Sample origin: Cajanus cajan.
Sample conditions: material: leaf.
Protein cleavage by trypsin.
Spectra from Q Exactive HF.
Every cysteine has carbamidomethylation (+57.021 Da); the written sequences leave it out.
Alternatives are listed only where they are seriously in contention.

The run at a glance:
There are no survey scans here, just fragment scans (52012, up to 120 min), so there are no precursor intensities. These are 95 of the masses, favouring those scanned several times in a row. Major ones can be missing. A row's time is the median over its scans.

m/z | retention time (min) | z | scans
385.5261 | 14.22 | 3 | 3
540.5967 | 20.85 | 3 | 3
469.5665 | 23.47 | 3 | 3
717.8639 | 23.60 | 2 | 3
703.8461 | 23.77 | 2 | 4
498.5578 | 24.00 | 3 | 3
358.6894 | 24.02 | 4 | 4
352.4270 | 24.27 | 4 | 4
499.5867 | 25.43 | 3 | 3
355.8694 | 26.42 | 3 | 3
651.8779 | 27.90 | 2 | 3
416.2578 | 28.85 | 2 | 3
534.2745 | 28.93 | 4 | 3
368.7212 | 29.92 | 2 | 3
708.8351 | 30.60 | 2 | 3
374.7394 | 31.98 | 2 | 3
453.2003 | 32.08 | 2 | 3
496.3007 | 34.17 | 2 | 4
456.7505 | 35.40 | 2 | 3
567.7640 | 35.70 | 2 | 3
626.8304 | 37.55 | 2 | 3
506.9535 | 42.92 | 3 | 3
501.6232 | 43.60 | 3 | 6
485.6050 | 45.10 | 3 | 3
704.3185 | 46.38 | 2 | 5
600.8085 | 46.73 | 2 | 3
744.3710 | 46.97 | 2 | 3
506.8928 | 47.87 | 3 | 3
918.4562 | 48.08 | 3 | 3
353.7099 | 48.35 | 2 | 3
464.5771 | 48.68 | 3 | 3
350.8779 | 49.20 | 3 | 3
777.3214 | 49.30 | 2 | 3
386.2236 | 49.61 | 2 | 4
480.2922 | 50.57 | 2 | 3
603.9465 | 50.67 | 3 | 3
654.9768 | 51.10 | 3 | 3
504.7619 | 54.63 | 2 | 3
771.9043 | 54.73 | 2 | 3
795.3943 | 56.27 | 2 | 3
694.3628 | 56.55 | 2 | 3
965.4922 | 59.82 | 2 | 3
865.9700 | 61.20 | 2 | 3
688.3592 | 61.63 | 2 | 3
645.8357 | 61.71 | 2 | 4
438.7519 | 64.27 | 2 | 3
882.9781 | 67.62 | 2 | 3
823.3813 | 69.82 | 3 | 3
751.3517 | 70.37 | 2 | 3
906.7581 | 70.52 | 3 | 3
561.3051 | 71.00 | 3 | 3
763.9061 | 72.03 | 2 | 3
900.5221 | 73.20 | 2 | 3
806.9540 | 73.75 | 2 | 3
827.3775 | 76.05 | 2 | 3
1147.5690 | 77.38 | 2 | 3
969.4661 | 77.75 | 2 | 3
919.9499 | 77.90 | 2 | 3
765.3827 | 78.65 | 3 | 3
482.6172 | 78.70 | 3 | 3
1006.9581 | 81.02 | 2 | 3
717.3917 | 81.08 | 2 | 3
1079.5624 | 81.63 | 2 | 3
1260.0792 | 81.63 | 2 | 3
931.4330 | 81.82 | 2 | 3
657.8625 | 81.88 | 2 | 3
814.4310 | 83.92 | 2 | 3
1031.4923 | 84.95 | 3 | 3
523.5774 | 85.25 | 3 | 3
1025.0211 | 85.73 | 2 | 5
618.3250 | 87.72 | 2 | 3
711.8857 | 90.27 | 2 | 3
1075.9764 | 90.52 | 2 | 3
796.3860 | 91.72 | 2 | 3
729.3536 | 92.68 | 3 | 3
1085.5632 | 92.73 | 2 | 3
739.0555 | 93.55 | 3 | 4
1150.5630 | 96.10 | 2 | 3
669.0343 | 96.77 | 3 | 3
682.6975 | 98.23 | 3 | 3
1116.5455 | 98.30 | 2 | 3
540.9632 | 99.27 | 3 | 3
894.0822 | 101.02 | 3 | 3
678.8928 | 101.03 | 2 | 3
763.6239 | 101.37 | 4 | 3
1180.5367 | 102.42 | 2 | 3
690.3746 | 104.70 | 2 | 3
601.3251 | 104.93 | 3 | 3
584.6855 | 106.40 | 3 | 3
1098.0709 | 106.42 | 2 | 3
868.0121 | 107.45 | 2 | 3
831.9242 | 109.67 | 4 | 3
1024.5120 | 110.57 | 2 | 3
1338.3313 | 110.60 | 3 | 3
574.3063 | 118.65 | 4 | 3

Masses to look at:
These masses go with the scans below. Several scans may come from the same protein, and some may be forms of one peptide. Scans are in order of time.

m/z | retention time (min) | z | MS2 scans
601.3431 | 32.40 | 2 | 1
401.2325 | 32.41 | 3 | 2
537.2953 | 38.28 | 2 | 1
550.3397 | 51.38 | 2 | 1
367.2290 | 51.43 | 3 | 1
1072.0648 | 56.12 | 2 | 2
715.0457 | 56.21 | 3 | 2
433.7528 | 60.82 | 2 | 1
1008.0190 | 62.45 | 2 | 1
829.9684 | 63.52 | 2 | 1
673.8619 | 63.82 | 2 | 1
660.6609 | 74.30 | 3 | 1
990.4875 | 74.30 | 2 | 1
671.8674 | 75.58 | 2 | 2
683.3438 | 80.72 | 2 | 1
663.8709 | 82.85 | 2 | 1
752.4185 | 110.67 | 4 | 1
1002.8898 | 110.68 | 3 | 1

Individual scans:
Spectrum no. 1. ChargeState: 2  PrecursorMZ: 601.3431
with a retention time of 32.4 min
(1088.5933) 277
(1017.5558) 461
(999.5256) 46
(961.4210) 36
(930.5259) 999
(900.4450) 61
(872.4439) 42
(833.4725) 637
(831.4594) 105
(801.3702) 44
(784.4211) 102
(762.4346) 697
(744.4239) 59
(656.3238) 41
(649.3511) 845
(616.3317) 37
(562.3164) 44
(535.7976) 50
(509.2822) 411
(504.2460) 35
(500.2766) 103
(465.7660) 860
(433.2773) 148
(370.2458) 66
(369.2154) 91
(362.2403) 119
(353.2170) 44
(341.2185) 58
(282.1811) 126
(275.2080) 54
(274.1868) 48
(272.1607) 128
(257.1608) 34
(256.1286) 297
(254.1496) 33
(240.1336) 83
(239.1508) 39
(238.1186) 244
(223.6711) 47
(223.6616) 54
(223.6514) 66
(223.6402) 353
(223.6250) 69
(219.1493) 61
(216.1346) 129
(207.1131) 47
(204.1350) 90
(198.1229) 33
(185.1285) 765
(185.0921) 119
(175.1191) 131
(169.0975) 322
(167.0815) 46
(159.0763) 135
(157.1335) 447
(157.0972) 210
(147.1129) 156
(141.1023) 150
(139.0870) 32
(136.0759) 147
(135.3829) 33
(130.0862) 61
Possible identities:
- IASPAISEASKK	confident, 99%
Protein: Rhodanese domain-containing protein (KK1_003001, A0A151SPJ4)
Marked peaks: 130.09 -> y1-NH3+, 141.10 -> internal PA-CO, 147.11 -> y1+, 157.10 -> internal SP-CO, 157.13 -> a2+, 159.08 -> internal AS, 167.08 -> internal SP-H2O, 169.10 -> internal PA, 185.09 -> internal SP, 185.13 -> b2+, 198.12 -> internal SK-H2O, 216.13 -> internal SK, 238.12 -> internal ASP-H2O, 254.15 -> b3-H2O+, 256.13 -> internal ASP, 272.16 -> b3+, 275.21 -> y2+, 282.18 -> internal PAI, 341.22 -> a4+, 362.24 -> y3+, 369.22 -> b4+, 433.28 -> y4+, 465.77 -> y9++, 500.28 -> y10-H2O++, 509.28 -> y10++, 535.80 -> y11-H2O++, 562.32 -> y5+, 649.35 -> y6+, 744.42 -> y7-H2O+, 762.43 -> y7+, 833.47 -> y8+, 930.53 -> y9+, 1017.56 -> y10+, 1088.59 -> y11+

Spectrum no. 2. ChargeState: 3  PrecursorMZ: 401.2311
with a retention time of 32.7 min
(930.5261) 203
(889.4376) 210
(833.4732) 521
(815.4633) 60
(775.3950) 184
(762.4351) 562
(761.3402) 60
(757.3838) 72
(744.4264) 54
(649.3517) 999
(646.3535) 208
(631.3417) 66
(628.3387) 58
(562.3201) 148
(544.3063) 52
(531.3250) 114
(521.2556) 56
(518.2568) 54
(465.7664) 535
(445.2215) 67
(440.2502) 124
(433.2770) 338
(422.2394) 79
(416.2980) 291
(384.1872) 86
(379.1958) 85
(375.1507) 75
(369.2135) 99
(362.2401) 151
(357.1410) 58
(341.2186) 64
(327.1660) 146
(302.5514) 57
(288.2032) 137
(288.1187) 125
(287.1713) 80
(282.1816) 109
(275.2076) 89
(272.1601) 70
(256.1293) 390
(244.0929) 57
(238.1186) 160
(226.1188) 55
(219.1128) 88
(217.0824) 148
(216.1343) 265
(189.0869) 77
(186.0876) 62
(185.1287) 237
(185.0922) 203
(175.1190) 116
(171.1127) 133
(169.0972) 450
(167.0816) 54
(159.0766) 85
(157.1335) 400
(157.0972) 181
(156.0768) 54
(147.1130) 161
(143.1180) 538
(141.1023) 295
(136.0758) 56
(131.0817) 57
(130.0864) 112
The same neutral mass as scan 1, at another charge and at about the same time. Shared peaks include scan 1's y3+, y4+, y5+, y6+, y7+, y8+, y9+ and y9++.
Possible identities:
- IASPAISEASKK	confident, 99%
Protein: Rhodanese domain-containing protein (KK1_003001, A0A151SPJ4)
Marked peaks: 130.09 -> y1-NH3+, 131.08 -> internal AS-CO, 141.10 -> internal PA-CO, 147.11 -> y1+, 157.10 -> internal SP-CO, 157.13 -> a2+, 159.08 -> internal AS, 167.08 -> internal SP-H2O, 169.10 -> internal PA, 185.09 -> internal SP, 185.13 -> b2+, 189.09 -> internal SE-CO, 216.13 -> internal SK, 217.08 -> internal SE, 238.12 -> internal ASP-H2O, 256.13 -> internal ASP, 272.16 -> b3+, 275.21 -> y2+, 282.18 -> internal PAI, 287.17 -> internal ASK, 288.12 -> internal SEA, 327.17 -> internal ASPA, 341.22 -> a4+, 362.24 -> y3+, 369.21 -> b4+, 375.15 -> internal SEAS, 422.24 -> b5-H2O+, 433.28 -> y4+, 440.25 -> b5+, 465.77 -> y9++, 544.31 -> y5-H2O+, 562.32 -> y5+, 631.34 -> y6-H2O+, 649.35 -> y6+, 744.43 -> y7-H2O+, 762.44 -> y7+, 815.46 -> y8-H2O+, 833.47 -> y8+, 930.53 -> y9+
Further peaks fit a co-eluting peptide: GLAANEDDLRK (3+), giving 171.11 -> b2+, 416.30 -> y3+, 531.33 -> y4+, 646.35 -> y5+, 775.40 -> y6+, 889.44 -> y7+

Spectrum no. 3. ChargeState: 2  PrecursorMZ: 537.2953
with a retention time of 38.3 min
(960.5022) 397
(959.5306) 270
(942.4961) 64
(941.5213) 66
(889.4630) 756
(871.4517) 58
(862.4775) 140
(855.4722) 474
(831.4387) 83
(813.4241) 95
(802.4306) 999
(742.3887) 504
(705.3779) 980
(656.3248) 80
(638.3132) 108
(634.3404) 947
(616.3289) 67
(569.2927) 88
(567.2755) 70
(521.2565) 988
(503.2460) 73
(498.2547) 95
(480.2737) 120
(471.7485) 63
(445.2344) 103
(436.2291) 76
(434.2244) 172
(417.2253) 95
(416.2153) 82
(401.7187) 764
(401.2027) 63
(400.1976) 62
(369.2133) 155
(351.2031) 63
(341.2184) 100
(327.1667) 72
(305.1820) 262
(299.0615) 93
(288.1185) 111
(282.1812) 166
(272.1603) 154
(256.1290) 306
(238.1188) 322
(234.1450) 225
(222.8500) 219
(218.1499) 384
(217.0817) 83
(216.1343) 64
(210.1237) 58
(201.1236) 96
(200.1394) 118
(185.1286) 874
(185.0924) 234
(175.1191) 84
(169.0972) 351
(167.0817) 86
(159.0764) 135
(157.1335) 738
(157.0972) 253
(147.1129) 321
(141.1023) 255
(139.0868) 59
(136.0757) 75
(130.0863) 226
Relative to scan 2, the neutral mass is about 128.10 Da lighter. The peaks in common include that scan's b2+, b3+, b4+ and y1+. Shifted by that mass: scan 2's y3+ to 234.15 (y2+ here), y4+ to 305.18 (y3+ here), y5+ to 434.22 (y4+ here), y6+ to 521.26 (y5+ here), y7+ to 634.34 (y6+ here).
Possible identities:
- IASPAISEASK	confident, 99%
Protein: Rhodanese domain-containing protein (KK1_003001, A0A151SPJ4)
Marked peaks: 130.09 -> y1-NH3+, 141.10 -> internal PA-CO, 147.11 -> y1+, 157.10 -> internal SP-CO, 157.13 -> a2+, 159.08 -> internal AS, 167.08 -> internal SP-H2O, 169.10 -> internal PA, 185.09 -> internal SP, 185.13 -> b2+, 201.12 -> internal IS, 216.13 -> y2-H2O+, 217.08 -> internal SE, 234.15 -> y2+, 238.12 -> internal ASP-H2O, 256.13 -> internal ASP, 272.16 -> b3+, 282.18 -> internal PAI, 288.12 -> internal SEA, 305.18 -> y3+, 327.17 -> internal ASPA, 341.22 -> a4+, 351.20 -> b4-H2O+, 369.21 -> b4+, 401.20 -> internal AISE, 401.72 -> y8++, 416.22 -> y4-H2O+, 434.22 -> y4+, 436.23 -> y9-H2O++, 445.23 -> y9++, 471.75 -> y10-H2O++, 498.25 -> internal PAISE, 503.25 -> y5-H2O+, 521.26 -> y5+, 569.29 -> internal PAISEA, 616.33 -> y6-H2O+, 634.34 -> y6+, 705.38 -> y7+, 802.43 -> y8+, 871.45 -> y9-H2O+, 889.46 -> y9+, 942.50 -> y10-H2O+, 960.50 -> y10+

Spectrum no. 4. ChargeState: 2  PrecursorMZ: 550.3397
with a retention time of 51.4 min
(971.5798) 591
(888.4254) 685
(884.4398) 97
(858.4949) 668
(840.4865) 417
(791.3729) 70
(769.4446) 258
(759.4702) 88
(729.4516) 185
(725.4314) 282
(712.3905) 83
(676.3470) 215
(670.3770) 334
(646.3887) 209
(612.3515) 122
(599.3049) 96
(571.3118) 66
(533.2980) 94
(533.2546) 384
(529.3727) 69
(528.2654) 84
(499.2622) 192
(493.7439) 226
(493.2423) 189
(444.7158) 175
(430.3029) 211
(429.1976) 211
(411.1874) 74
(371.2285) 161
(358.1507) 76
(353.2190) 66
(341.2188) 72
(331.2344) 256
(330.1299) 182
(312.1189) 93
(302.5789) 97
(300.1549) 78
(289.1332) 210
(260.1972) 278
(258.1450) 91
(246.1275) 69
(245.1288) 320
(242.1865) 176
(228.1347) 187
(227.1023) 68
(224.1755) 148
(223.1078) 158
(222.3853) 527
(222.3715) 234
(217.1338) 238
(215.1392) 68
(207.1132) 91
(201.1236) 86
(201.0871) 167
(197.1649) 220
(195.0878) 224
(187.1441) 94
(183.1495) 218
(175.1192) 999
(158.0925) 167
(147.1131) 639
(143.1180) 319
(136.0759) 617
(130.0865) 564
Possible identities:
- KLEAEVVALK	confident, 99%
Protein: Rhodanese domain-containing protein (KK1_003001, A0A151SPJ4)
Marked peaks: 130.09 -> y1-NH3+, 147.11 -> y1+, 224.18 -> b2-H2O+, 242.19 -> b2+, 260.20 -> y2+, 300.15 -> internal AEV, 312.12 -> internal EAE-H2O, 330.13 -> internal EAE, 331.23 -> y3+, 353.22 -> b3-H2O+, 371.23 -> b3+, 429.20 -> internal EAEV, 430.30 -> y4+, 529.37 -> y5+, 571.31 -> b5+, 670.38 -> b6+, 729.45 -> y7+, 769.44 -> b7+, 840.49 -> b8+, 858.49 -> y8+, 971.58 -> y9+

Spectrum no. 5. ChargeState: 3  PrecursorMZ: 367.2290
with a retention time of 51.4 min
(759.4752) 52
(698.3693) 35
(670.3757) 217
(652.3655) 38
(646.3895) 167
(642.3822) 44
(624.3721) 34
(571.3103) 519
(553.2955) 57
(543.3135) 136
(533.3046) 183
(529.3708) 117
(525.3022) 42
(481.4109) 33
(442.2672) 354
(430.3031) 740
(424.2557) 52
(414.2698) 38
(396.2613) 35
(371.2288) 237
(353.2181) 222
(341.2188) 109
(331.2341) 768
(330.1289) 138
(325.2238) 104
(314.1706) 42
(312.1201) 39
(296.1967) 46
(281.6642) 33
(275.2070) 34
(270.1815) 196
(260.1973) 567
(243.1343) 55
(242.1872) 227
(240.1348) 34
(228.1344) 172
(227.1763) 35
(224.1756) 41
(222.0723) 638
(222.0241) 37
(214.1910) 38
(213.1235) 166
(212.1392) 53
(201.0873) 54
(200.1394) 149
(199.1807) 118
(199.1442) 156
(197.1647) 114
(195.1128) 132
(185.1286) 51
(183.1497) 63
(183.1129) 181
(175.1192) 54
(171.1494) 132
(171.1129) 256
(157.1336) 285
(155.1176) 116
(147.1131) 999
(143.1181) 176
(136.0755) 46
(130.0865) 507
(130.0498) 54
The same neutral mass as scan 4, in a different charge state and at about the same time. Shared peaks include scan 4's b3+, b5+, b6+, y1+, y2+, y3+, y4+ and y5+.
Possible identities:
- KLEAEVVALK	confident, 99%
Protein: Rhodanese domain-containing protein (KK1_003001, A0A151SPJ4)
Marked peaks: 130.09 -> y1-NH3+, 143.12 -> internal VA-CO, 147.11 -> y1+, 157.13 -> internal AL-CO, 171.11 -> internal VA, 171.15 -> internal VV-CO, 185.13 -> internal AL, 199.14 -> internal VV, 201.09 -> internal EA, 213.12 -> b4-NH3++, 214.19 -> a2+, 224.18 -> b2-H2O+, 242.19 -> b2+, 243.13 -> internal LE, 260.20 -> y2+, 270.18 -> internal VVA, 312.12 -> internal EAE-H2O, 314.17 -> internal LEA, 330.13 -> internal EAE, 331.23 -> y3+, 353.22 -> b3-H2O+, 371.23 -> b3+, 414.27 -> a4+, 424.26 -> b4-H2O+, 430.30 -> y4+, 442.27 -> b4+, 529.37 -> y5+, 543.31 -> a5+, 553.30 -> b5-H2O+, 571.31 -> b5+, 642.38 -> a6+, 652.37 -> b6-H2O+, 670.38 -> b6+

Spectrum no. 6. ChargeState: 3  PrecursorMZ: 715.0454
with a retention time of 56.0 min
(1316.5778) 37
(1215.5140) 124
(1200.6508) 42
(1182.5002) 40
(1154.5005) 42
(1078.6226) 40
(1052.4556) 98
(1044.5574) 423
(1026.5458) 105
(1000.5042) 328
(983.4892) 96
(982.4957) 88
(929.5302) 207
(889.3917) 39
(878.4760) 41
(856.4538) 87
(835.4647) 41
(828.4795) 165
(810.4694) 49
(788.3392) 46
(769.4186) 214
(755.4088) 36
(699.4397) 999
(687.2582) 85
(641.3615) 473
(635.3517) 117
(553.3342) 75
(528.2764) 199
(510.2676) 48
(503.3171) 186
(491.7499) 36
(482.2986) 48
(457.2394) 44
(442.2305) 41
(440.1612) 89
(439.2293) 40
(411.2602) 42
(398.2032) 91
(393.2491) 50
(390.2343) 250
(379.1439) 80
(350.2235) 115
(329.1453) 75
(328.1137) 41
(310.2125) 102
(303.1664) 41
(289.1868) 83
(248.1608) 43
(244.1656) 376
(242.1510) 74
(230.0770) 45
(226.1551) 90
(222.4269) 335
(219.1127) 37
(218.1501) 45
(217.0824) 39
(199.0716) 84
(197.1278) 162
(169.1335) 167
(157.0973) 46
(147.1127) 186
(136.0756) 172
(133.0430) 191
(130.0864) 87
Possible identities:
- KAQEALQSSGVDTEPVLTAAK	confident, 99%
Protein: Rhodanese domain-containing protein (KK1_003001, A0A151SPJ4)
Marked peaks: 130.09 -> y1-NH3+, 147.11 -> y1+, 157.10 -> internal GV, 169.13 -> internal PV-CO, 197.13 -> internal PV, 199.07 -> internal DT-H2O, 217.08 -> internal DT, 218.15 -> y2+, 242.15 -> internal LQ, 289.19 -> y3+, 310.21 -> internal PVL, 329.15 -> internal AQE, 350.22 -> y7++, 390.23 -> y4+, 411.26 -> internal PVLT, 439.23 -> b4-H2O+, 442.23 -> internal QEAL, 457.24 -> b4+, 482.30 -> internal PVLTA, 491.75 -> b10-H2O++, 503.32 -> y5+, 510.27 -> b5-H2O+, 528.28 -> b5+, 553.33 -> internal PVLTAA, 641.36 -> b6+, 699.44 -> y7+, 769.42 -> b7+, 810.47 -> y8-H2O+, 828.48 -> y8+, 856.45 -> b8+, 929.53 -> y9+, 982.50 -> b10-H2O+, 1000.50 -> b10+, 1026.55 -> y10-H2O+, 1044.56 -> y10+, 1200.65 -> y12+

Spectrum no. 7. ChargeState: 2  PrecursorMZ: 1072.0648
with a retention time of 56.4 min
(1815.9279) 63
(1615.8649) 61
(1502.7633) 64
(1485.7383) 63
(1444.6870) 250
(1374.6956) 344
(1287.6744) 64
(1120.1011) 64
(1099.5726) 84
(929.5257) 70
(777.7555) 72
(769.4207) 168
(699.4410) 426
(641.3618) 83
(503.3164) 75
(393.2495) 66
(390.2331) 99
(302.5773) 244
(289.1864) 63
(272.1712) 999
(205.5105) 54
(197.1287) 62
Same neutral mass as scan 6, at another charge and at about the same time. Shared peaks include that scan's b6+, b7+, y3+, y4+, y5+, y7+ and y9+.
Possible identities:
- KAQEALQSSGVDTEPVLTAAK	confident, 99%
Protein: Rhodanese domain-containing protein (KK1_003001, A0A151SPJ4)
Marked peaks: 197.13 -> internal PV, 289.19 -> y3+, 390.23 -> y4+, 503.32 -> y5+, 641.36 -> b6+, 699.44 -> y7+, 769.42 -> b7+, 929.53 -> y9+, 1099.57 -> b11+, 1287.67 -> y13+, 1374.70 -> y14+, 1444.69 -> b14+, 1485.74 -> y15-NH3+, 1502.76 -> y15+, 1615.86 -> y16+, 1815.93 -> y18+

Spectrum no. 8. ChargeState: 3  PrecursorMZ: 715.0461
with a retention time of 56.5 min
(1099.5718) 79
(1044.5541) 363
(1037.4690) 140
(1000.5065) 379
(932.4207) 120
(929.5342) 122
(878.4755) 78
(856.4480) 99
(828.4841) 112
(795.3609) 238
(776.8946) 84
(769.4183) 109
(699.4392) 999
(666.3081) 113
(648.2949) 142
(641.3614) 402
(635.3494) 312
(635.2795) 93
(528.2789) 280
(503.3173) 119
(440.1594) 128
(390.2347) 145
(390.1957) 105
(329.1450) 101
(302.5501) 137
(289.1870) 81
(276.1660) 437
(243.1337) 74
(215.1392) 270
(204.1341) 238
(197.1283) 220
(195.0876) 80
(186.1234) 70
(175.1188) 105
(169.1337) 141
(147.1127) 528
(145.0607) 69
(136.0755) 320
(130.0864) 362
Same neutral mass as scan 7, in a different charge state and at about the same time. Shared peaks include that scan's b6+, b7+, b11+, y3+, y4+, y5+, y7+ and y9+.
Possible identities:
- KAQEALQSSGVDTEPVLTAAK	confident, 99%
Protein: Rhodanese domain-containing protein (KK1_003001, A0A151SPJ4)
Marked peaks: 130.09 -> y1-NH3+, 145.06 -> internal SG, 147.11 -> y1+, 169.13 -> internal PV-CO, 197.13 -> internal PV, 215.14 -> internal LT, 289.19 -> y3+, 329.15 -> internal AQE, 390.23 -> y4+, 503.32 -> y5+, 528.28 -> b5+, 641.36 -> b6+, 699.44 -> y7+, 769.42 -> b7+, 828.48 -> y8+, 856.45 -> b8+, 929.53 -> y9+, 1000.51 -> b10+, 1044.55 -> y10+, 1099.57 -> b11+

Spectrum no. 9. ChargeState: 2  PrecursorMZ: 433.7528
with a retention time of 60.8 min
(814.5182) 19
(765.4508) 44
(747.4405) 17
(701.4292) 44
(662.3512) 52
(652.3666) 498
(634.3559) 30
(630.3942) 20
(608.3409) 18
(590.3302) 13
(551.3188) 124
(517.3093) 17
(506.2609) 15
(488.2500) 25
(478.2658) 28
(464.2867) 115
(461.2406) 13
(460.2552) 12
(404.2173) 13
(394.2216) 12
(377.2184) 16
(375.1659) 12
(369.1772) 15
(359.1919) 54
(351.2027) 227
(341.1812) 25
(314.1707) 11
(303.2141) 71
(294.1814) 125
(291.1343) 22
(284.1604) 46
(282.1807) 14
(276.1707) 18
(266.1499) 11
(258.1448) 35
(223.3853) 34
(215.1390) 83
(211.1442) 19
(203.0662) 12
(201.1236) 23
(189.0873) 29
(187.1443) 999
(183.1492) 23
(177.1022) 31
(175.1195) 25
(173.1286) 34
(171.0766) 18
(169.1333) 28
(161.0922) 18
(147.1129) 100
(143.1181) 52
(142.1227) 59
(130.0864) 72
Possible identities:
- TLTSLGFK	confident, 99%
Protein: Rhodanese domain-containing protein (KK1_003001, A0A151SPJ4)
Marked peaks: 130.09 -> y1-NH3+, 147.11 -> y1+, 161.09 -> internal TS-CO, 171.08 -> internal TS-H2O, 173.13 -> internal SL-CO, 187.14 -> a2+, 189.09 -> internal TS, 201.12 -> internal SL, 215.14 -> b2+, 258.14 -> internal SLG, 276.17 -> y2-H2O+, 294.18 -> y2+, 351.20 -> y3+, 359.19 -> internal TSLG, 464.29 -> y4+, 551.32 -> y5+, 634.36 -> y6-H2O+, 652.37 -> y6+, 747.44 -> y7-H2O+, 765.45 -> y7+

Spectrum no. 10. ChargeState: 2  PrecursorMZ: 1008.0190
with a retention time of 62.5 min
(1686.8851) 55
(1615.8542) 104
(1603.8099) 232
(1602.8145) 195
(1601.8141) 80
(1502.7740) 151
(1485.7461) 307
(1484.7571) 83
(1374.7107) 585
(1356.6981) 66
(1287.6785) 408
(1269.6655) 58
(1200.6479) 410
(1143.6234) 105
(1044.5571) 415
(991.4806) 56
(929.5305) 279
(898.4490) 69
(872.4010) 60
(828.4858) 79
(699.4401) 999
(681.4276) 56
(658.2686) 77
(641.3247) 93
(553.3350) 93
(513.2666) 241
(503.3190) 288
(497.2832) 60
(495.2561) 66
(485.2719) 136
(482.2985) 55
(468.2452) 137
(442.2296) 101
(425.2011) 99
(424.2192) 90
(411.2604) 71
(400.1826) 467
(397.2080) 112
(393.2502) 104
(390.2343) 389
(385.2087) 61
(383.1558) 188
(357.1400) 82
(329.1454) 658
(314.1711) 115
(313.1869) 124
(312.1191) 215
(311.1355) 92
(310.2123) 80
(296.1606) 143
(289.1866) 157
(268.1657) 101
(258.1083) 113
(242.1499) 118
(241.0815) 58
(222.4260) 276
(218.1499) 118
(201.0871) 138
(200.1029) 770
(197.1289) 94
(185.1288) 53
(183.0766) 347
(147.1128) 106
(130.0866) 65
Compared with scan 6, this peptide measures about 128.09 Da lighter. Recurring here: that scan's y3+, y4+, y5+, y7+, y8+, y9+, y10+ and y12+. Moved by the same mass: that scan's b4+ to 329.15 (b3+ here), b5+ to 400.18 (b4+ here), b6+ to 513.27 (b5+ here), b7+ to 641.32 (b6+ here).
Possible identities:
- AQEALQSSGVDTEPVLTAAK	confident, 99%
Protein: Rhodanese domain-containing protein (KK1_003001, A0A151SPJ4)
Marked peaks: 130.09 -> y1-NH3+, 147.11 -> y1+, 183.08 -> b2-NH3+, 185.13 -> internal AL, 197.13 -> internal PV, 200.10 -> b2+, 201.09 -> internal EA, 218.15 -> y2+, 242.15 -> internal LQ, 258.11 -> internal QE, 289.19 -> y3+, 296.16 -> internal EAL-H2O, 310.21 -> internal PVL, 311.14 -> b3-H2O+, 312.12 -> b3-NH3+, 313.19 -> internal ALQ, 314.17 -> internal EAL, 329.15 -> b3+, 383.16 -> b4-NH3+, 390.23 -> y4+, 400.18 -> b4+, 411.26 -> internal PVLT, 442.23 -> internal QEAL, 482.30 -> internal PVLTA, 485.27 -> a5+, 495.26 -> b5-H2O+, 503.32 -> y5+, 513.27 -> b5+, 553.34 -> internal PVLTAA, 641.32 -> b6+, 681.43 -> y7-H2O+, 699.44 -> y7+, 828.49 -> y8+, 929.53 -> y9+, 1044.56 -> y10+, 1143.62 -> y11+, 1200.65 -> y12+, 1269.67 -> y13-H2O+, 1287.68 -> y13+, 1356.70 -> y14-H2O+, 1374.71 -> y14+, 1484.76 -> y15-H2O+, 1485.75 -> y15-NH3+, 1502.77 -> y15+, 1615.85 -> y16+, 1686.89 -> y17+

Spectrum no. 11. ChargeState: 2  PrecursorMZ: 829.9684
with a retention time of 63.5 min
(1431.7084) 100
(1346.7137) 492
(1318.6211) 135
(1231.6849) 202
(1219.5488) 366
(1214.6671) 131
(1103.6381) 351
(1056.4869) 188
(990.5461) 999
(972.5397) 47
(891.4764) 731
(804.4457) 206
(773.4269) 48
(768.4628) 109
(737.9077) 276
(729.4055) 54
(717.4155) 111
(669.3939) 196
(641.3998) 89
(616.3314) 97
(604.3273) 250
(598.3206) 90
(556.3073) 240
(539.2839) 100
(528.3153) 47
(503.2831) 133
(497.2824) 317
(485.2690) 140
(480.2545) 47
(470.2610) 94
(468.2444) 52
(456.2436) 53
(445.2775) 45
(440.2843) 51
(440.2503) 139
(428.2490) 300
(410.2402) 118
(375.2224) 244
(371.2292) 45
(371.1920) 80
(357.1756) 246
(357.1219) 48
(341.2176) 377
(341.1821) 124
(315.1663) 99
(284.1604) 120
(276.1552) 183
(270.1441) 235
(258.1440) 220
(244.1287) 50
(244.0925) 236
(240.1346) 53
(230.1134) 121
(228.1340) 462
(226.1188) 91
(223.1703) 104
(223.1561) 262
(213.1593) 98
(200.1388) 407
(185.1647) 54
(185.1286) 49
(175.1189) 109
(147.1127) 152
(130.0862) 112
Possible identities:
- IAKDQIVSSLTQVEK	confident, 99%
Protein: Rhodanese domain-containing protein (KK1_003001, A0A151SPJ4)
Marked peaks: 130.09 -> y1-NH3+, 147.11 -> y1+, 185.13 -> b2+, 185.16 -> internal IV-CO, 200.14 -> internal AK, 213.16 -> internal IV, 228.13 -> internal QV, 230.11 -> internal TQ, 244.09 -> internal DQ, 244.13 -> internal KD, 258.14 -> y2-H2O+, 276.16 -> y2+, 315.17 -> internal AKD, 341.22 -> internal QIV, 357.18 -> internal DQI, 375.22 -> y3+, 410.24 -> b4-H2O+, 428.25 -> b4+, 456.24 -> internal DQIV, 485.27 -> y4-H2O+, 503.28 -> y4+, 528.32 -> b10++, 539.28 -> b5-NH3+, 556.31 -> b5+, 604.33 -> y5+, 641.40 -> a6+, 669.39 -> b6+, 717.42 -> y6+, 729.41 -> y13-NH3++, 737.91 -> y13++, 768.46 -> b7+, 773.43 -> y14++, 804.45 -> y7+, 891.48 -> y8+, 972.54 -> y9-H2O+, 990.55 -> y9+, 1103.64 -> y10+, 1214.67 -> y11-NH3+, 1231.68 -> y11+, 1346.71 -> y12+

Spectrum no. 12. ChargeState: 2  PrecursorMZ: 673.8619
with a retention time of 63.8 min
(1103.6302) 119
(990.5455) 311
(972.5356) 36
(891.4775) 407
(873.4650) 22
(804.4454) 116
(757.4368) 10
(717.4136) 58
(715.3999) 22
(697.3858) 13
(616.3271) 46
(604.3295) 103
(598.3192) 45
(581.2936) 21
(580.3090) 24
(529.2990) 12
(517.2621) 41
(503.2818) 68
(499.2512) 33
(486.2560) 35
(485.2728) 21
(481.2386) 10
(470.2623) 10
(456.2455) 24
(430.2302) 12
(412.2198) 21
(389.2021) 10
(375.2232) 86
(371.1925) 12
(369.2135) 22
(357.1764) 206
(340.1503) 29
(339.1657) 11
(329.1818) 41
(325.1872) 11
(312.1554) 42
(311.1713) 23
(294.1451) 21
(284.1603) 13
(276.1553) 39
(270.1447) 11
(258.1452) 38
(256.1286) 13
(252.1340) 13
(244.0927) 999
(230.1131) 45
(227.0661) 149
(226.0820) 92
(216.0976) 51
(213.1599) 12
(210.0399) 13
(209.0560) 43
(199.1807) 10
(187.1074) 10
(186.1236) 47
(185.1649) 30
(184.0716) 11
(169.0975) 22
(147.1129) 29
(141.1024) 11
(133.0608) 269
Against scan 11, this peptide measures about 312.21 Da lighter. Recurring here: scan 11's y3+, y4+, y5+, y6+, y7+, y8+, y9+ and y10+. Shifted by that mass: scan 11's b5+ to 244.09 (b2+ here), b6+ to 357.18 (b3+ here), b7+ to 456.25 (b4+ here).
Possible identities:
- DQIVSSLTQVEK	confident, 99%
Protein: Rhodanese domain-containing protein (KK1_003001, A0A151SPJ4)
Marked peaks: 147.11 -> y1+, 169.10 -> internal VS-H2O, 185.16 -> internal IV-CO, 187.11 -> internal VS, 213.16 -> internal IV, 216.10 -> a2+, 226.08 -> b2-H2O+, 227.07 -> b2-NH3+, 230.11 -> internal TQ, 244.09 -> b2+, 258.15 -> y2-H2O+, 276.16 -> y2+, 329.18 -> a3+, 339.17 -> b3-H2O+, 340.15 -> b3-NH3+, 357.18 -> b3+, 375.22 -> y3+, 389.20 -> internal SSLT, 430.23 -> internal SLTQ, 456.25 -> b4+, 485.27 -> y4-H2O+, 486.26 -> y4-NH3+, 503.28 -> y4+, 604.33 -> y5+, 717.41 -> y6+, 804.45 -> y7+, 873.47 -> y8-H2O+, 891.48 -> y8+, 972.54 -> y9-H2O+, 990.55 -> y9+, 1103.63 -> y10+

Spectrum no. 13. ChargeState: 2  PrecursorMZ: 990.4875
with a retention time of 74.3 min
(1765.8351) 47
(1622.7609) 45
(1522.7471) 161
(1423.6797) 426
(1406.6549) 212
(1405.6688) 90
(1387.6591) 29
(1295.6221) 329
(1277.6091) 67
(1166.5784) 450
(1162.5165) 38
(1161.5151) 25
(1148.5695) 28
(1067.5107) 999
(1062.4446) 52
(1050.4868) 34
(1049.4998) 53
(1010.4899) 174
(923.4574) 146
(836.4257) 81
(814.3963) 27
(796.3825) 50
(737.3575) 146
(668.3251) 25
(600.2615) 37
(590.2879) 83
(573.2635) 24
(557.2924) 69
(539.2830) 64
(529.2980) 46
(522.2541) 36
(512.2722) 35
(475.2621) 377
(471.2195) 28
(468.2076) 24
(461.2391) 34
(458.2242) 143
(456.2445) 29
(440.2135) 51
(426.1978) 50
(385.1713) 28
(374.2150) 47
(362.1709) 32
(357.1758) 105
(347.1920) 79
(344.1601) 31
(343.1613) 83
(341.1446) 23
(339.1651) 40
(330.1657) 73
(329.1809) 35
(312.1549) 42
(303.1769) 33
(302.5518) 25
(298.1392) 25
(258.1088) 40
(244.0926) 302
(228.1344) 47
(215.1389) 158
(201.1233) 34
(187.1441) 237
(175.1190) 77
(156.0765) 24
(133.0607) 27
Possible identities:
- TIDQVQEVGSSVFDTAQR	confident, 99%
Protein: Rhodanese domain-containing protein (KK1_003001, A0A151SPJ4)
Marked peaks: 175.12 -> y1+, 187.14 -> a2+, 215.14 -> b2+, 228.13 -> internal QV, 244.09 -> internal DQ, 258.11 -> internal QE, 303.18 -> y2+, 312.15 -> b3-H2O+, 330.17 -> b3+, 343.16 -> internal DQV, 357.18 -> internal IDQ, 362.17 -> internal VFD, 374.22 -> y3+, 440.21 -> b4-H2O+, 456.24 -> internal IDQV, 458.22 -> b4+, 471.22 -> internal DQVQ, 475.26 -> y4+, 529.30 -> a5+, 539.28 -> b5-H2O+, 557.29 -> b5+, 573.26 -> y5-NH3+, 590.29 -> y5+, 668.33 -> b6-NH3+, 737.36 -> y6+, 796.38 -> b7-H2O+, 814.40 -> b7+, 836.43 -> y7+, 923.46 -> y8+, 1010.49 -> y9+, 1049.50 -> y10-H2O+, 1050.49 -> y10-NH3+, 1067.51 -> y10+, 1148.57 -> y11-H2O+, 1166.58 -> y11+, 1277.61 -> y12-H2O+, 1295.62 -> y12+, 1405.67 -> y13-H2O+, 1406.65 -> y13-NH3+, 1423.68 -> y13+, 1522.75 -> y14+, 1765.84 -> y16+

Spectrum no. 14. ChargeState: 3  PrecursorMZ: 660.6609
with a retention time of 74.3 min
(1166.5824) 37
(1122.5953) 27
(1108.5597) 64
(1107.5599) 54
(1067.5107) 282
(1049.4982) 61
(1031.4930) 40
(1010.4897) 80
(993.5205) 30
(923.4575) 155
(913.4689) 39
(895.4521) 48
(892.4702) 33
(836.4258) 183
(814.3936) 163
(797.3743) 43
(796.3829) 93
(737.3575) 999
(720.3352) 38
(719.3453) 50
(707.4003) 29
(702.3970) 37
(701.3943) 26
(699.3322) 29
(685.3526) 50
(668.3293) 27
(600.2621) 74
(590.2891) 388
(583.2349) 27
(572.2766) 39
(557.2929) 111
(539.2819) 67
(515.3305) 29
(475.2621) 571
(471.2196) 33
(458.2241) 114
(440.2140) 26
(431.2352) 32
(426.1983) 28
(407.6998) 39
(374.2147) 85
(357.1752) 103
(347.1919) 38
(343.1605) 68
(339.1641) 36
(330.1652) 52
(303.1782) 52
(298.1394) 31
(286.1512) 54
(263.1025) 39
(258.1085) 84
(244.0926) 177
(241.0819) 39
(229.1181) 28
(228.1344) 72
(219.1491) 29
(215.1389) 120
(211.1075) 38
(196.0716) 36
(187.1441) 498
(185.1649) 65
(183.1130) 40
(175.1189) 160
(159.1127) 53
The same neutral mass as scan 13, in a different charge state and at about the same time. Recurring here: scan 13's y4+, y5+, y6+, y7+, y8+, y9+, y10+ and y11+.
Possible identities:
- TIDQVQEVGSSVFDTAQR	confident, 99%
Protein: Rhodanese domain-containing protein (KK1_003001, A0A151SPJ4)
Marked peaks: 175.12 -> y1+, 187.14 -> a2+, 215.14 -> b2+, 228.13 -> internal QV, 229.12 -> internal ID, 244.09 -> internal DQ, 258.11 -> internal QE, 263.10 -> internal FD, 286.15 -> y2-NH3+, 303.18 -> y2+, 330.17 -> b3+, 343.16 -> internal DQV, 357.18 -> internal IDQ, 374.21 -> y3+, 440.21 -> b4-H2O+, 458.22 -> b4+, 471.22 -> internal DQVQ, 475.26 -> y4+, 539.28 -> b5-H2O+, 557.29 -> b5+, 572.28 -> y5-H2O+, 590.29 -> y5+, 668.33 -> b6-NH3+, 685.35 -> b6+, 719.35 -> y6-H2O+, 720.34 -> y6-NH3+, 737.36 -> y6+, 796.38 -> b7-H2O+, 797.37 -> b7-NH3+, 814.39 -> b7+, 836.43 -> y7+, 895.45 -> b8-H2O+, 913.47 -> b8+, 923.46 -> y8+, 1010.49 -> y9+, 1049.50 -> y10-H2O+, 1067.51 -> y10+, 1166.58 -> y11+

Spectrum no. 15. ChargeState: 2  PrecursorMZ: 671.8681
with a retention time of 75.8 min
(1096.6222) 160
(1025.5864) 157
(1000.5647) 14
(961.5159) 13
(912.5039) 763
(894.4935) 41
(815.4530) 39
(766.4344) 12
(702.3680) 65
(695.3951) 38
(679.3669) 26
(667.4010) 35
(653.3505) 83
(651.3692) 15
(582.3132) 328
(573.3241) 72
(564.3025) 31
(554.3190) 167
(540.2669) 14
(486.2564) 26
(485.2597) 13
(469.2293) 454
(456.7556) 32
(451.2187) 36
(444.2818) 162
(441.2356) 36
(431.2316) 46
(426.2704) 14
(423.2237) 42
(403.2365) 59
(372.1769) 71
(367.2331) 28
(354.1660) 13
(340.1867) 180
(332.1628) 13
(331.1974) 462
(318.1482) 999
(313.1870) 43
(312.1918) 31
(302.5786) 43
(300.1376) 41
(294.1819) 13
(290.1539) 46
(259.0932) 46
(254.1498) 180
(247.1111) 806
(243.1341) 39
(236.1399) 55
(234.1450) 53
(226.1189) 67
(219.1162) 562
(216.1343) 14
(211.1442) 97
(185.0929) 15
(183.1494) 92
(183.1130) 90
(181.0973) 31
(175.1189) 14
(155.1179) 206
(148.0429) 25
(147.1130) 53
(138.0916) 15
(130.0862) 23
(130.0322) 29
Possible identities:
- M[Oxidation]VAIPLEELPSK	confident, 99%
Protein: Rhodanese domain-containing protein (KK1_003001, A0A151SPJ4)
Marked peaks: 130.09 -> y1-NH3+, 147.11 -> y1+, 183.11 -> b2-CH4SO+, 183.15 -> internal IP-CO, 185.09 -> internal PS, 211.14 -> internal IP, 216.13 -> y2-H2O+, 219.12 -> a2+, 234.15 -> y2+, 243.13 -> internal LE, 247.11 -> b2+, 254.15 -> b3-CH4SO+, 259.09 -> internal EE, 290.15 -> a3+, 300.14 -> b3-H2O+, 313.19 -> y3-H2O+, 318.15 -> b3+, 331.20 -> y3+, 340.19 -> internal PLE, 354.17 -> internal LEE-H2O, 367.23 -> b4-CH4SO+, 372.18 -> internal LEE, 403.24 -> a4+, 426.27 -> y4-H2O+, 431.23 -> b4+, 444.28 -> y4+, 456.76 -> y8++, 469.23 -> internal PLEE, 485.26 -> internal LEEL, 573.32 -> y5+, 582.31 -> internal PLEEL, 679.37 -> internal PLEELP, 702.37 -> y6+, 815.45 -> y7+, 894.49 -> y8-H2O+, 912.50 -> y8+, 1025.59 -> y9+, 1096.62 -> y10+

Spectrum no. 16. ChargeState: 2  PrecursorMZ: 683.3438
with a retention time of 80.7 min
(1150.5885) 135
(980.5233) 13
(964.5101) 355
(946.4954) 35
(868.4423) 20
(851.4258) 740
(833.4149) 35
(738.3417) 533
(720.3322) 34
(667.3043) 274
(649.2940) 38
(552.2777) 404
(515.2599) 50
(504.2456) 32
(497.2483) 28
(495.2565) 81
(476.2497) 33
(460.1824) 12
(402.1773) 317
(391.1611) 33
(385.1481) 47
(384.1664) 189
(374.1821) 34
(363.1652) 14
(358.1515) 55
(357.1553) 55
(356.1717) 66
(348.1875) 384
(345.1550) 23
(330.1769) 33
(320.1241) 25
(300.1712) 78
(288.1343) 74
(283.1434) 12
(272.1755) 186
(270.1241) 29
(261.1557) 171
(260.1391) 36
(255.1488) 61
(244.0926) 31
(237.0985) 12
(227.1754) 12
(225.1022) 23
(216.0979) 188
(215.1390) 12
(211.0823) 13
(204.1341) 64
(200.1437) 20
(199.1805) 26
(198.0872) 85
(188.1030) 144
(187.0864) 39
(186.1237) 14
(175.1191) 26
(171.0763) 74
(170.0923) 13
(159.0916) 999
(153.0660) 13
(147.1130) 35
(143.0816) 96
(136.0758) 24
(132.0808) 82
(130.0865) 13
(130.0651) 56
Possible identities: no peptide assigned

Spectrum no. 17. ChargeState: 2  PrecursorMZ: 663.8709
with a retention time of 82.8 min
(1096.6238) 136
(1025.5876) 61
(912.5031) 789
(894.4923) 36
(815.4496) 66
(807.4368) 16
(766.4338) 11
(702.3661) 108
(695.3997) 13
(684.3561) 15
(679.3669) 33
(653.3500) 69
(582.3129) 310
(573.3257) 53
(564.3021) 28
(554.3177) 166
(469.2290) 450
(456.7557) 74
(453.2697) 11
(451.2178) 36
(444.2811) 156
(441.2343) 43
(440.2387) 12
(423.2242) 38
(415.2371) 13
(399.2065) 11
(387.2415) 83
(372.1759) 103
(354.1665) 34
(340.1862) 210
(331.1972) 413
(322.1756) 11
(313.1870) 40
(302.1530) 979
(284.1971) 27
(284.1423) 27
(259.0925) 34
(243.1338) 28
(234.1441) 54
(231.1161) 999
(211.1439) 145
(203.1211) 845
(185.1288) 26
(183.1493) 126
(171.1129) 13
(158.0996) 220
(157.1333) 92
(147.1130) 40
Against scan 15, the neutral mass is about 15.99 Da lighter. The peaks in common include that scan's y4+, y5+, y6+, y7+, y8+, y8++, y9+ and y10+. Shifted by that mass: scan 15's b2+ to 231.12, b3+ to 302.15, b4+ to 415.24.
Possible identities:
- MVAIPLEELPSK	confident, 99%
Protein: Rhodanese domain-containing protein (KK1_003001, A0A151SPJ4)
Marked peaks: 147.11 -> y1+, 157.13 -> internal AI-CO, 171.11 -> internal VA, 183.15 -> internal IP-CO, 185.13 -> internal AI, 203.12 -> a2+, 211.14 -> internal IP, 231.12 -> b2+, 234.14 -> y2+, 243.13 -> internal LE, 259.09 -> internal EE, 284.14 -> b3-H2O+, 284.20 -> internal VAI, 302.15 -> b3+, 313.19 -> y3-H2O+, 322.18 -> internal PLE-H2O, 331.20 -> y3+, 340.19 -> internal PLE, 354.17 -> internal LEE-H2O, 372.18 -> internal LEE, 387.24 -> a4+, 415.24 -> b4+, 444.28 -> y4+, 453.27 -> internal IPLE, 456.76 -> y8++, 469.23 -> internal PLEE, 573.33 -> y5+, 582.31 -> internal PLEEL, 679.37 -> internal PLEELP, 684.36 -> y6-H2O+, 702.37 -> y6+, 815.45 -> y7+, 894.49 -> y8-H2O+, 912.50 -> y8+, 1025.59 -> y9+, 1096.62 -> y10+

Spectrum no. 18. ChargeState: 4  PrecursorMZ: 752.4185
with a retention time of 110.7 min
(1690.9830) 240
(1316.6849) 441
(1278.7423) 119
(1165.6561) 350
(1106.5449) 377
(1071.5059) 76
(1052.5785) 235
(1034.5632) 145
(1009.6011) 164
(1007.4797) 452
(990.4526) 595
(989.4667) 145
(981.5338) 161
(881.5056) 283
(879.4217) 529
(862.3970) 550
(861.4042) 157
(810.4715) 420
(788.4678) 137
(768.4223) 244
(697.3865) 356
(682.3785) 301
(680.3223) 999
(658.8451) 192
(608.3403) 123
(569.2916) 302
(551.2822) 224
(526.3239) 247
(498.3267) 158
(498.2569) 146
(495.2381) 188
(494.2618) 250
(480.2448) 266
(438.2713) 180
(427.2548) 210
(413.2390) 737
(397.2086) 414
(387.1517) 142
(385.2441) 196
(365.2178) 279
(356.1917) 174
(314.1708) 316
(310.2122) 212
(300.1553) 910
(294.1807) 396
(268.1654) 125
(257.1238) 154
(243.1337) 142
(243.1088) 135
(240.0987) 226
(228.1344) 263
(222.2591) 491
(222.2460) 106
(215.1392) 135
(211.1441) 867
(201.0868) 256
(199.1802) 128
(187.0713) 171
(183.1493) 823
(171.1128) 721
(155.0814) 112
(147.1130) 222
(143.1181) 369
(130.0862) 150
Possible identities:
- VAE[Methyl]VIGNALKPGIETALPIVQQAGEEAFK	probable, 85%
Protein: Rhodanese domain-containing protein (KK1_003001, A0A151SPJ4)
Marked peaks: 130.09 -> y1-NH3+, 143.12 -> a2+, 147.11 -> y1+, 155.08 -> internal PG, 171.11 -> b2+, 183.15 -> internal LP-CO, 187.07 -> internal GE, 201.09 -> internal EA, 211.14 -> internal LP, 215.14 -> internal E[Methyl]V-CO, 228.13 -> internal VQ, 243.11 -> internal GNA, 243.13 -> internal E[Methyl]V, 257.12 -> internal QQ, 268.17 -> internal PGI, 294.18 -> y2+, 300.16 -> internal GIE, 310.21 -> internal PIV, 314.17 -> b3+, 356.19 -> internal VQQ, 365.22 -> y3+, 385.24 -> a4+, 387.15 -> internal AGEE, 397.21 -> internal PGIE, 413.24 -> b4+, 427.25 -> internal AE[Methyl]VI, 438.27 -> internal PIVQ, 494.26 -> y4+, 495.24 -> y9-H2O++, 498.26 -> internal PGIET, 498.33 -> a5+, 526.32 -> b5+, 569.29 -> internal PGIETA, 658.85 -> y12++, 680.32 -> y6+, 697.39 -> b7+, 768.42 -> b8+, 861.40 -> y8-H2O+, 862.40 -> y8-NH3+, 879.42 -> y8+, 881.51 -> b9+, 989.47 -> y9-H2O+, 990.45 -> y9-NH3+, 1007.48 -> y9+, 1009.60 -> b10+, 1106.54 -> y10+, 1316.68 -> y12+, 1690.98 -> b17+

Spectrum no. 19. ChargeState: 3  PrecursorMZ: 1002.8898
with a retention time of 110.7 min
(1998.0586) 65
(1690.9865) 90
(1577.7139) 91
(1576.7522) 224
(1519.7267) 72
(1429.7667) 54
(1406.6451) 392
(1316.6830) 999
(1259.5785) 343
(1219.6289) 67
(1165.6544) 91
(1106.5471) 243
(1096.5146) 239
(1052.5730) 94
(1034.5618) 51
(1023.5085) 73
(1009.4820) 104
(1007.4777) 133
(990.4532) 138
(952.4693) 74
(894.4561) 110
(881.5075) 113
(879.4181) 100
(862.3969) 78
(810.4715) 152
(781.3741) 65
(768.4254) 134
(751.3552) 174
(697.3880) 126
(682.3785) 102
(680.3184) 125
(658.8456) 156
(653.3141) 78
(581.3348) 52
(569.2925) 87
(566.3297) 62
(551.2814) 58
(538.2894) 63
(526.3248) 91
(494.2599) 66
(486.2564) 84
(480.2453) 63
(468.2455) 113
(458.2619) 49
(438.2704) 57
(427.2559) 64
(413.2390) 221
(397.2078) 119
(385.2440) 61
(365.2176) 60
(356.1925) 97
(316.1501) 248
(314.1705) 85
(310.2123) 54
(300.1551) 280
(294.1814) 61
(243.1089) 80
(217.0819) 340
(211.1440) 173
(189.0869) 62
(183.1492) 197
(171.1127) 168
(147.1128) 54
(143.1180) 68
The same neutral mass as scan 18, in a different charge state and at about the same time. Shared peaks include that scan's y3+, y4+, y6+, y8+, y9+, y10+, y12+ and y12++.
Possible identities:
- VAE[Methyl]VIGNALKPGIETALPIVQQAGEEAFK	probable, 85%
Protein: Rhodanese domain-containing protein (KK1_003001, A0A151SPJ4)
Marked peaks: 143.12 -> a2+, 147.11 -> y1+, 171.11 -> b2+, 183.15 -> internal LP-CO, 211.14 -> internal LP, 243.11 -> internal GNA, 294.18 -> y2+, 300.16 -> internal GIE, 310.21 -> internal PIV, 314.17 -> b3+, 356.19 -> internal VQQ, 365.22 -> y3+, 385.24 -> a4+, 397.21 -> internal PGIE, 413.24 -> b4+, 427.26 -> internal AE[Methyl]VI, 438.27 -> internal PIVQ, 494.26 -> y4+, 526.32 -> b5+, 566.33 -> internal PIVQQ, 569.29 -> internal PGIETA, 658.85 -> y12++, 680.32 -> y6+, 697.39 -> b7+, 751.36 -> y7+, 768.43 -> b8+, 862.40 -> y8-NH3+, 879.42 -> y8+, 881.51 -> b9+, 990.45 -> y9-NH3+, 1007.48 -> y9+, 1106.55 -> y10+, 1219.63 -> y11+, 1316.68 -> y12+, 1429.77 -> y13+, 1690.99 -> b17+, 1998.06 -> y19+

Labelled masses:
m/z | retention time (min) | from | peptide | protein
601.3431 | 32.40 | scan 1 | IASPAISEASKK | Rhodanese domain-containing protein (A0A151SPJ4)
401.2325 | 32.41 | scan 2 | IASPAISEASKK | Rhodanese domain-containing protein (A0A151SPJ4)
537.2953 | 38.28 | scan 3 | IASPAISEASK | Rhodanese domain-containing protein (A0A151SPJ4)
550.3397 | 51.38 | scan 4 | KLEAEVVALK | Rhodanese domain-containing protein (A0A151SPJ4)
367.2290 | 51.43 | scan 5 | KLEAEVVALK | Rhodanese domain-containing protein (A0A151SPJ4)
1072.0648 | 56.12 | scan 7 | KAQEALQSSGVDTEPVLTAAK | Rhodanese domain-containing protein (A0A151SPJ4)
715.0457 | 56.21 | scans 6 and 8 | KAQEALQSSGVDTEPVLTAAK | Rhodanese domain-containing protein (A0A151SPJ4)
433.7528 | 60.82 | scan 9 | TLTSLGFK | Rhodanese domain-containing protein (A0A151SPJ4)
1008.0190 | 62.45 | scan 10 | AQEALQSSGVDTEPVLTAAK | Rhodanese domain-containing protein (A0A151SPJ4)
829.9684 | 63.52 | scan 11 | IAKDQIVSSLTQVEK | Rhodanese domain-containing protein (A0A151SPJ4)
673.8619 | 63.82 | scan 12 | DQIVSSLTQVEK | Rhodanese domain-containing protein (A0A151SPJ4)
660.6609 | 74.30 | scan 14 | TIDQVQEVGSSVFDTAQR | Rhodanese domain-containing protein (A0A151SPJ4)
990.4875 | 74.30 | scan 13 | TIDQVQEVGSSVFDTAQR | Rhodanese domain-containing protein (A0A151SPJ4)
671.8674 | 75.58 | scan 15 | M[Oxidation]VAIPLEELPSK | Rhodanese domain-containing protein (A0A151SPJ4)
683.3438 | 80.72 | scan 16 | unknown | -
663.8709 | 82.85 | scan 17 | MVAIPLEELPSK | Rhodanese domain-containing protein (A0A151SPJ4)
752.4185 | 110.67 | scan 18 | VAE[Methyl]VIGNALKPGIETALPIVQQAGEEAFK | Rhodanese domain-containing protein (A0A151SPJ4)
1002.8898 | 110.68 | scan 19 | VAE[Methyl]VIGNALKPGIETALPIVQQAGEEAFK | Rhodanese domain-containing protein (A0A151SPJ4)

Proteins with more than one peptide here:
- Scans 1, 2, 3, 4, 5, 6, 7, 8, 9, 10, 11, 12, 13, 14, 15, 17, 18 and 19: 11 peptides of Rhodanese domain-containing protein (KK1_003001, A0A151SPJ4). These scans cover residues 57-150, 258-269, 279-288 and 317-324 of its 385 residues.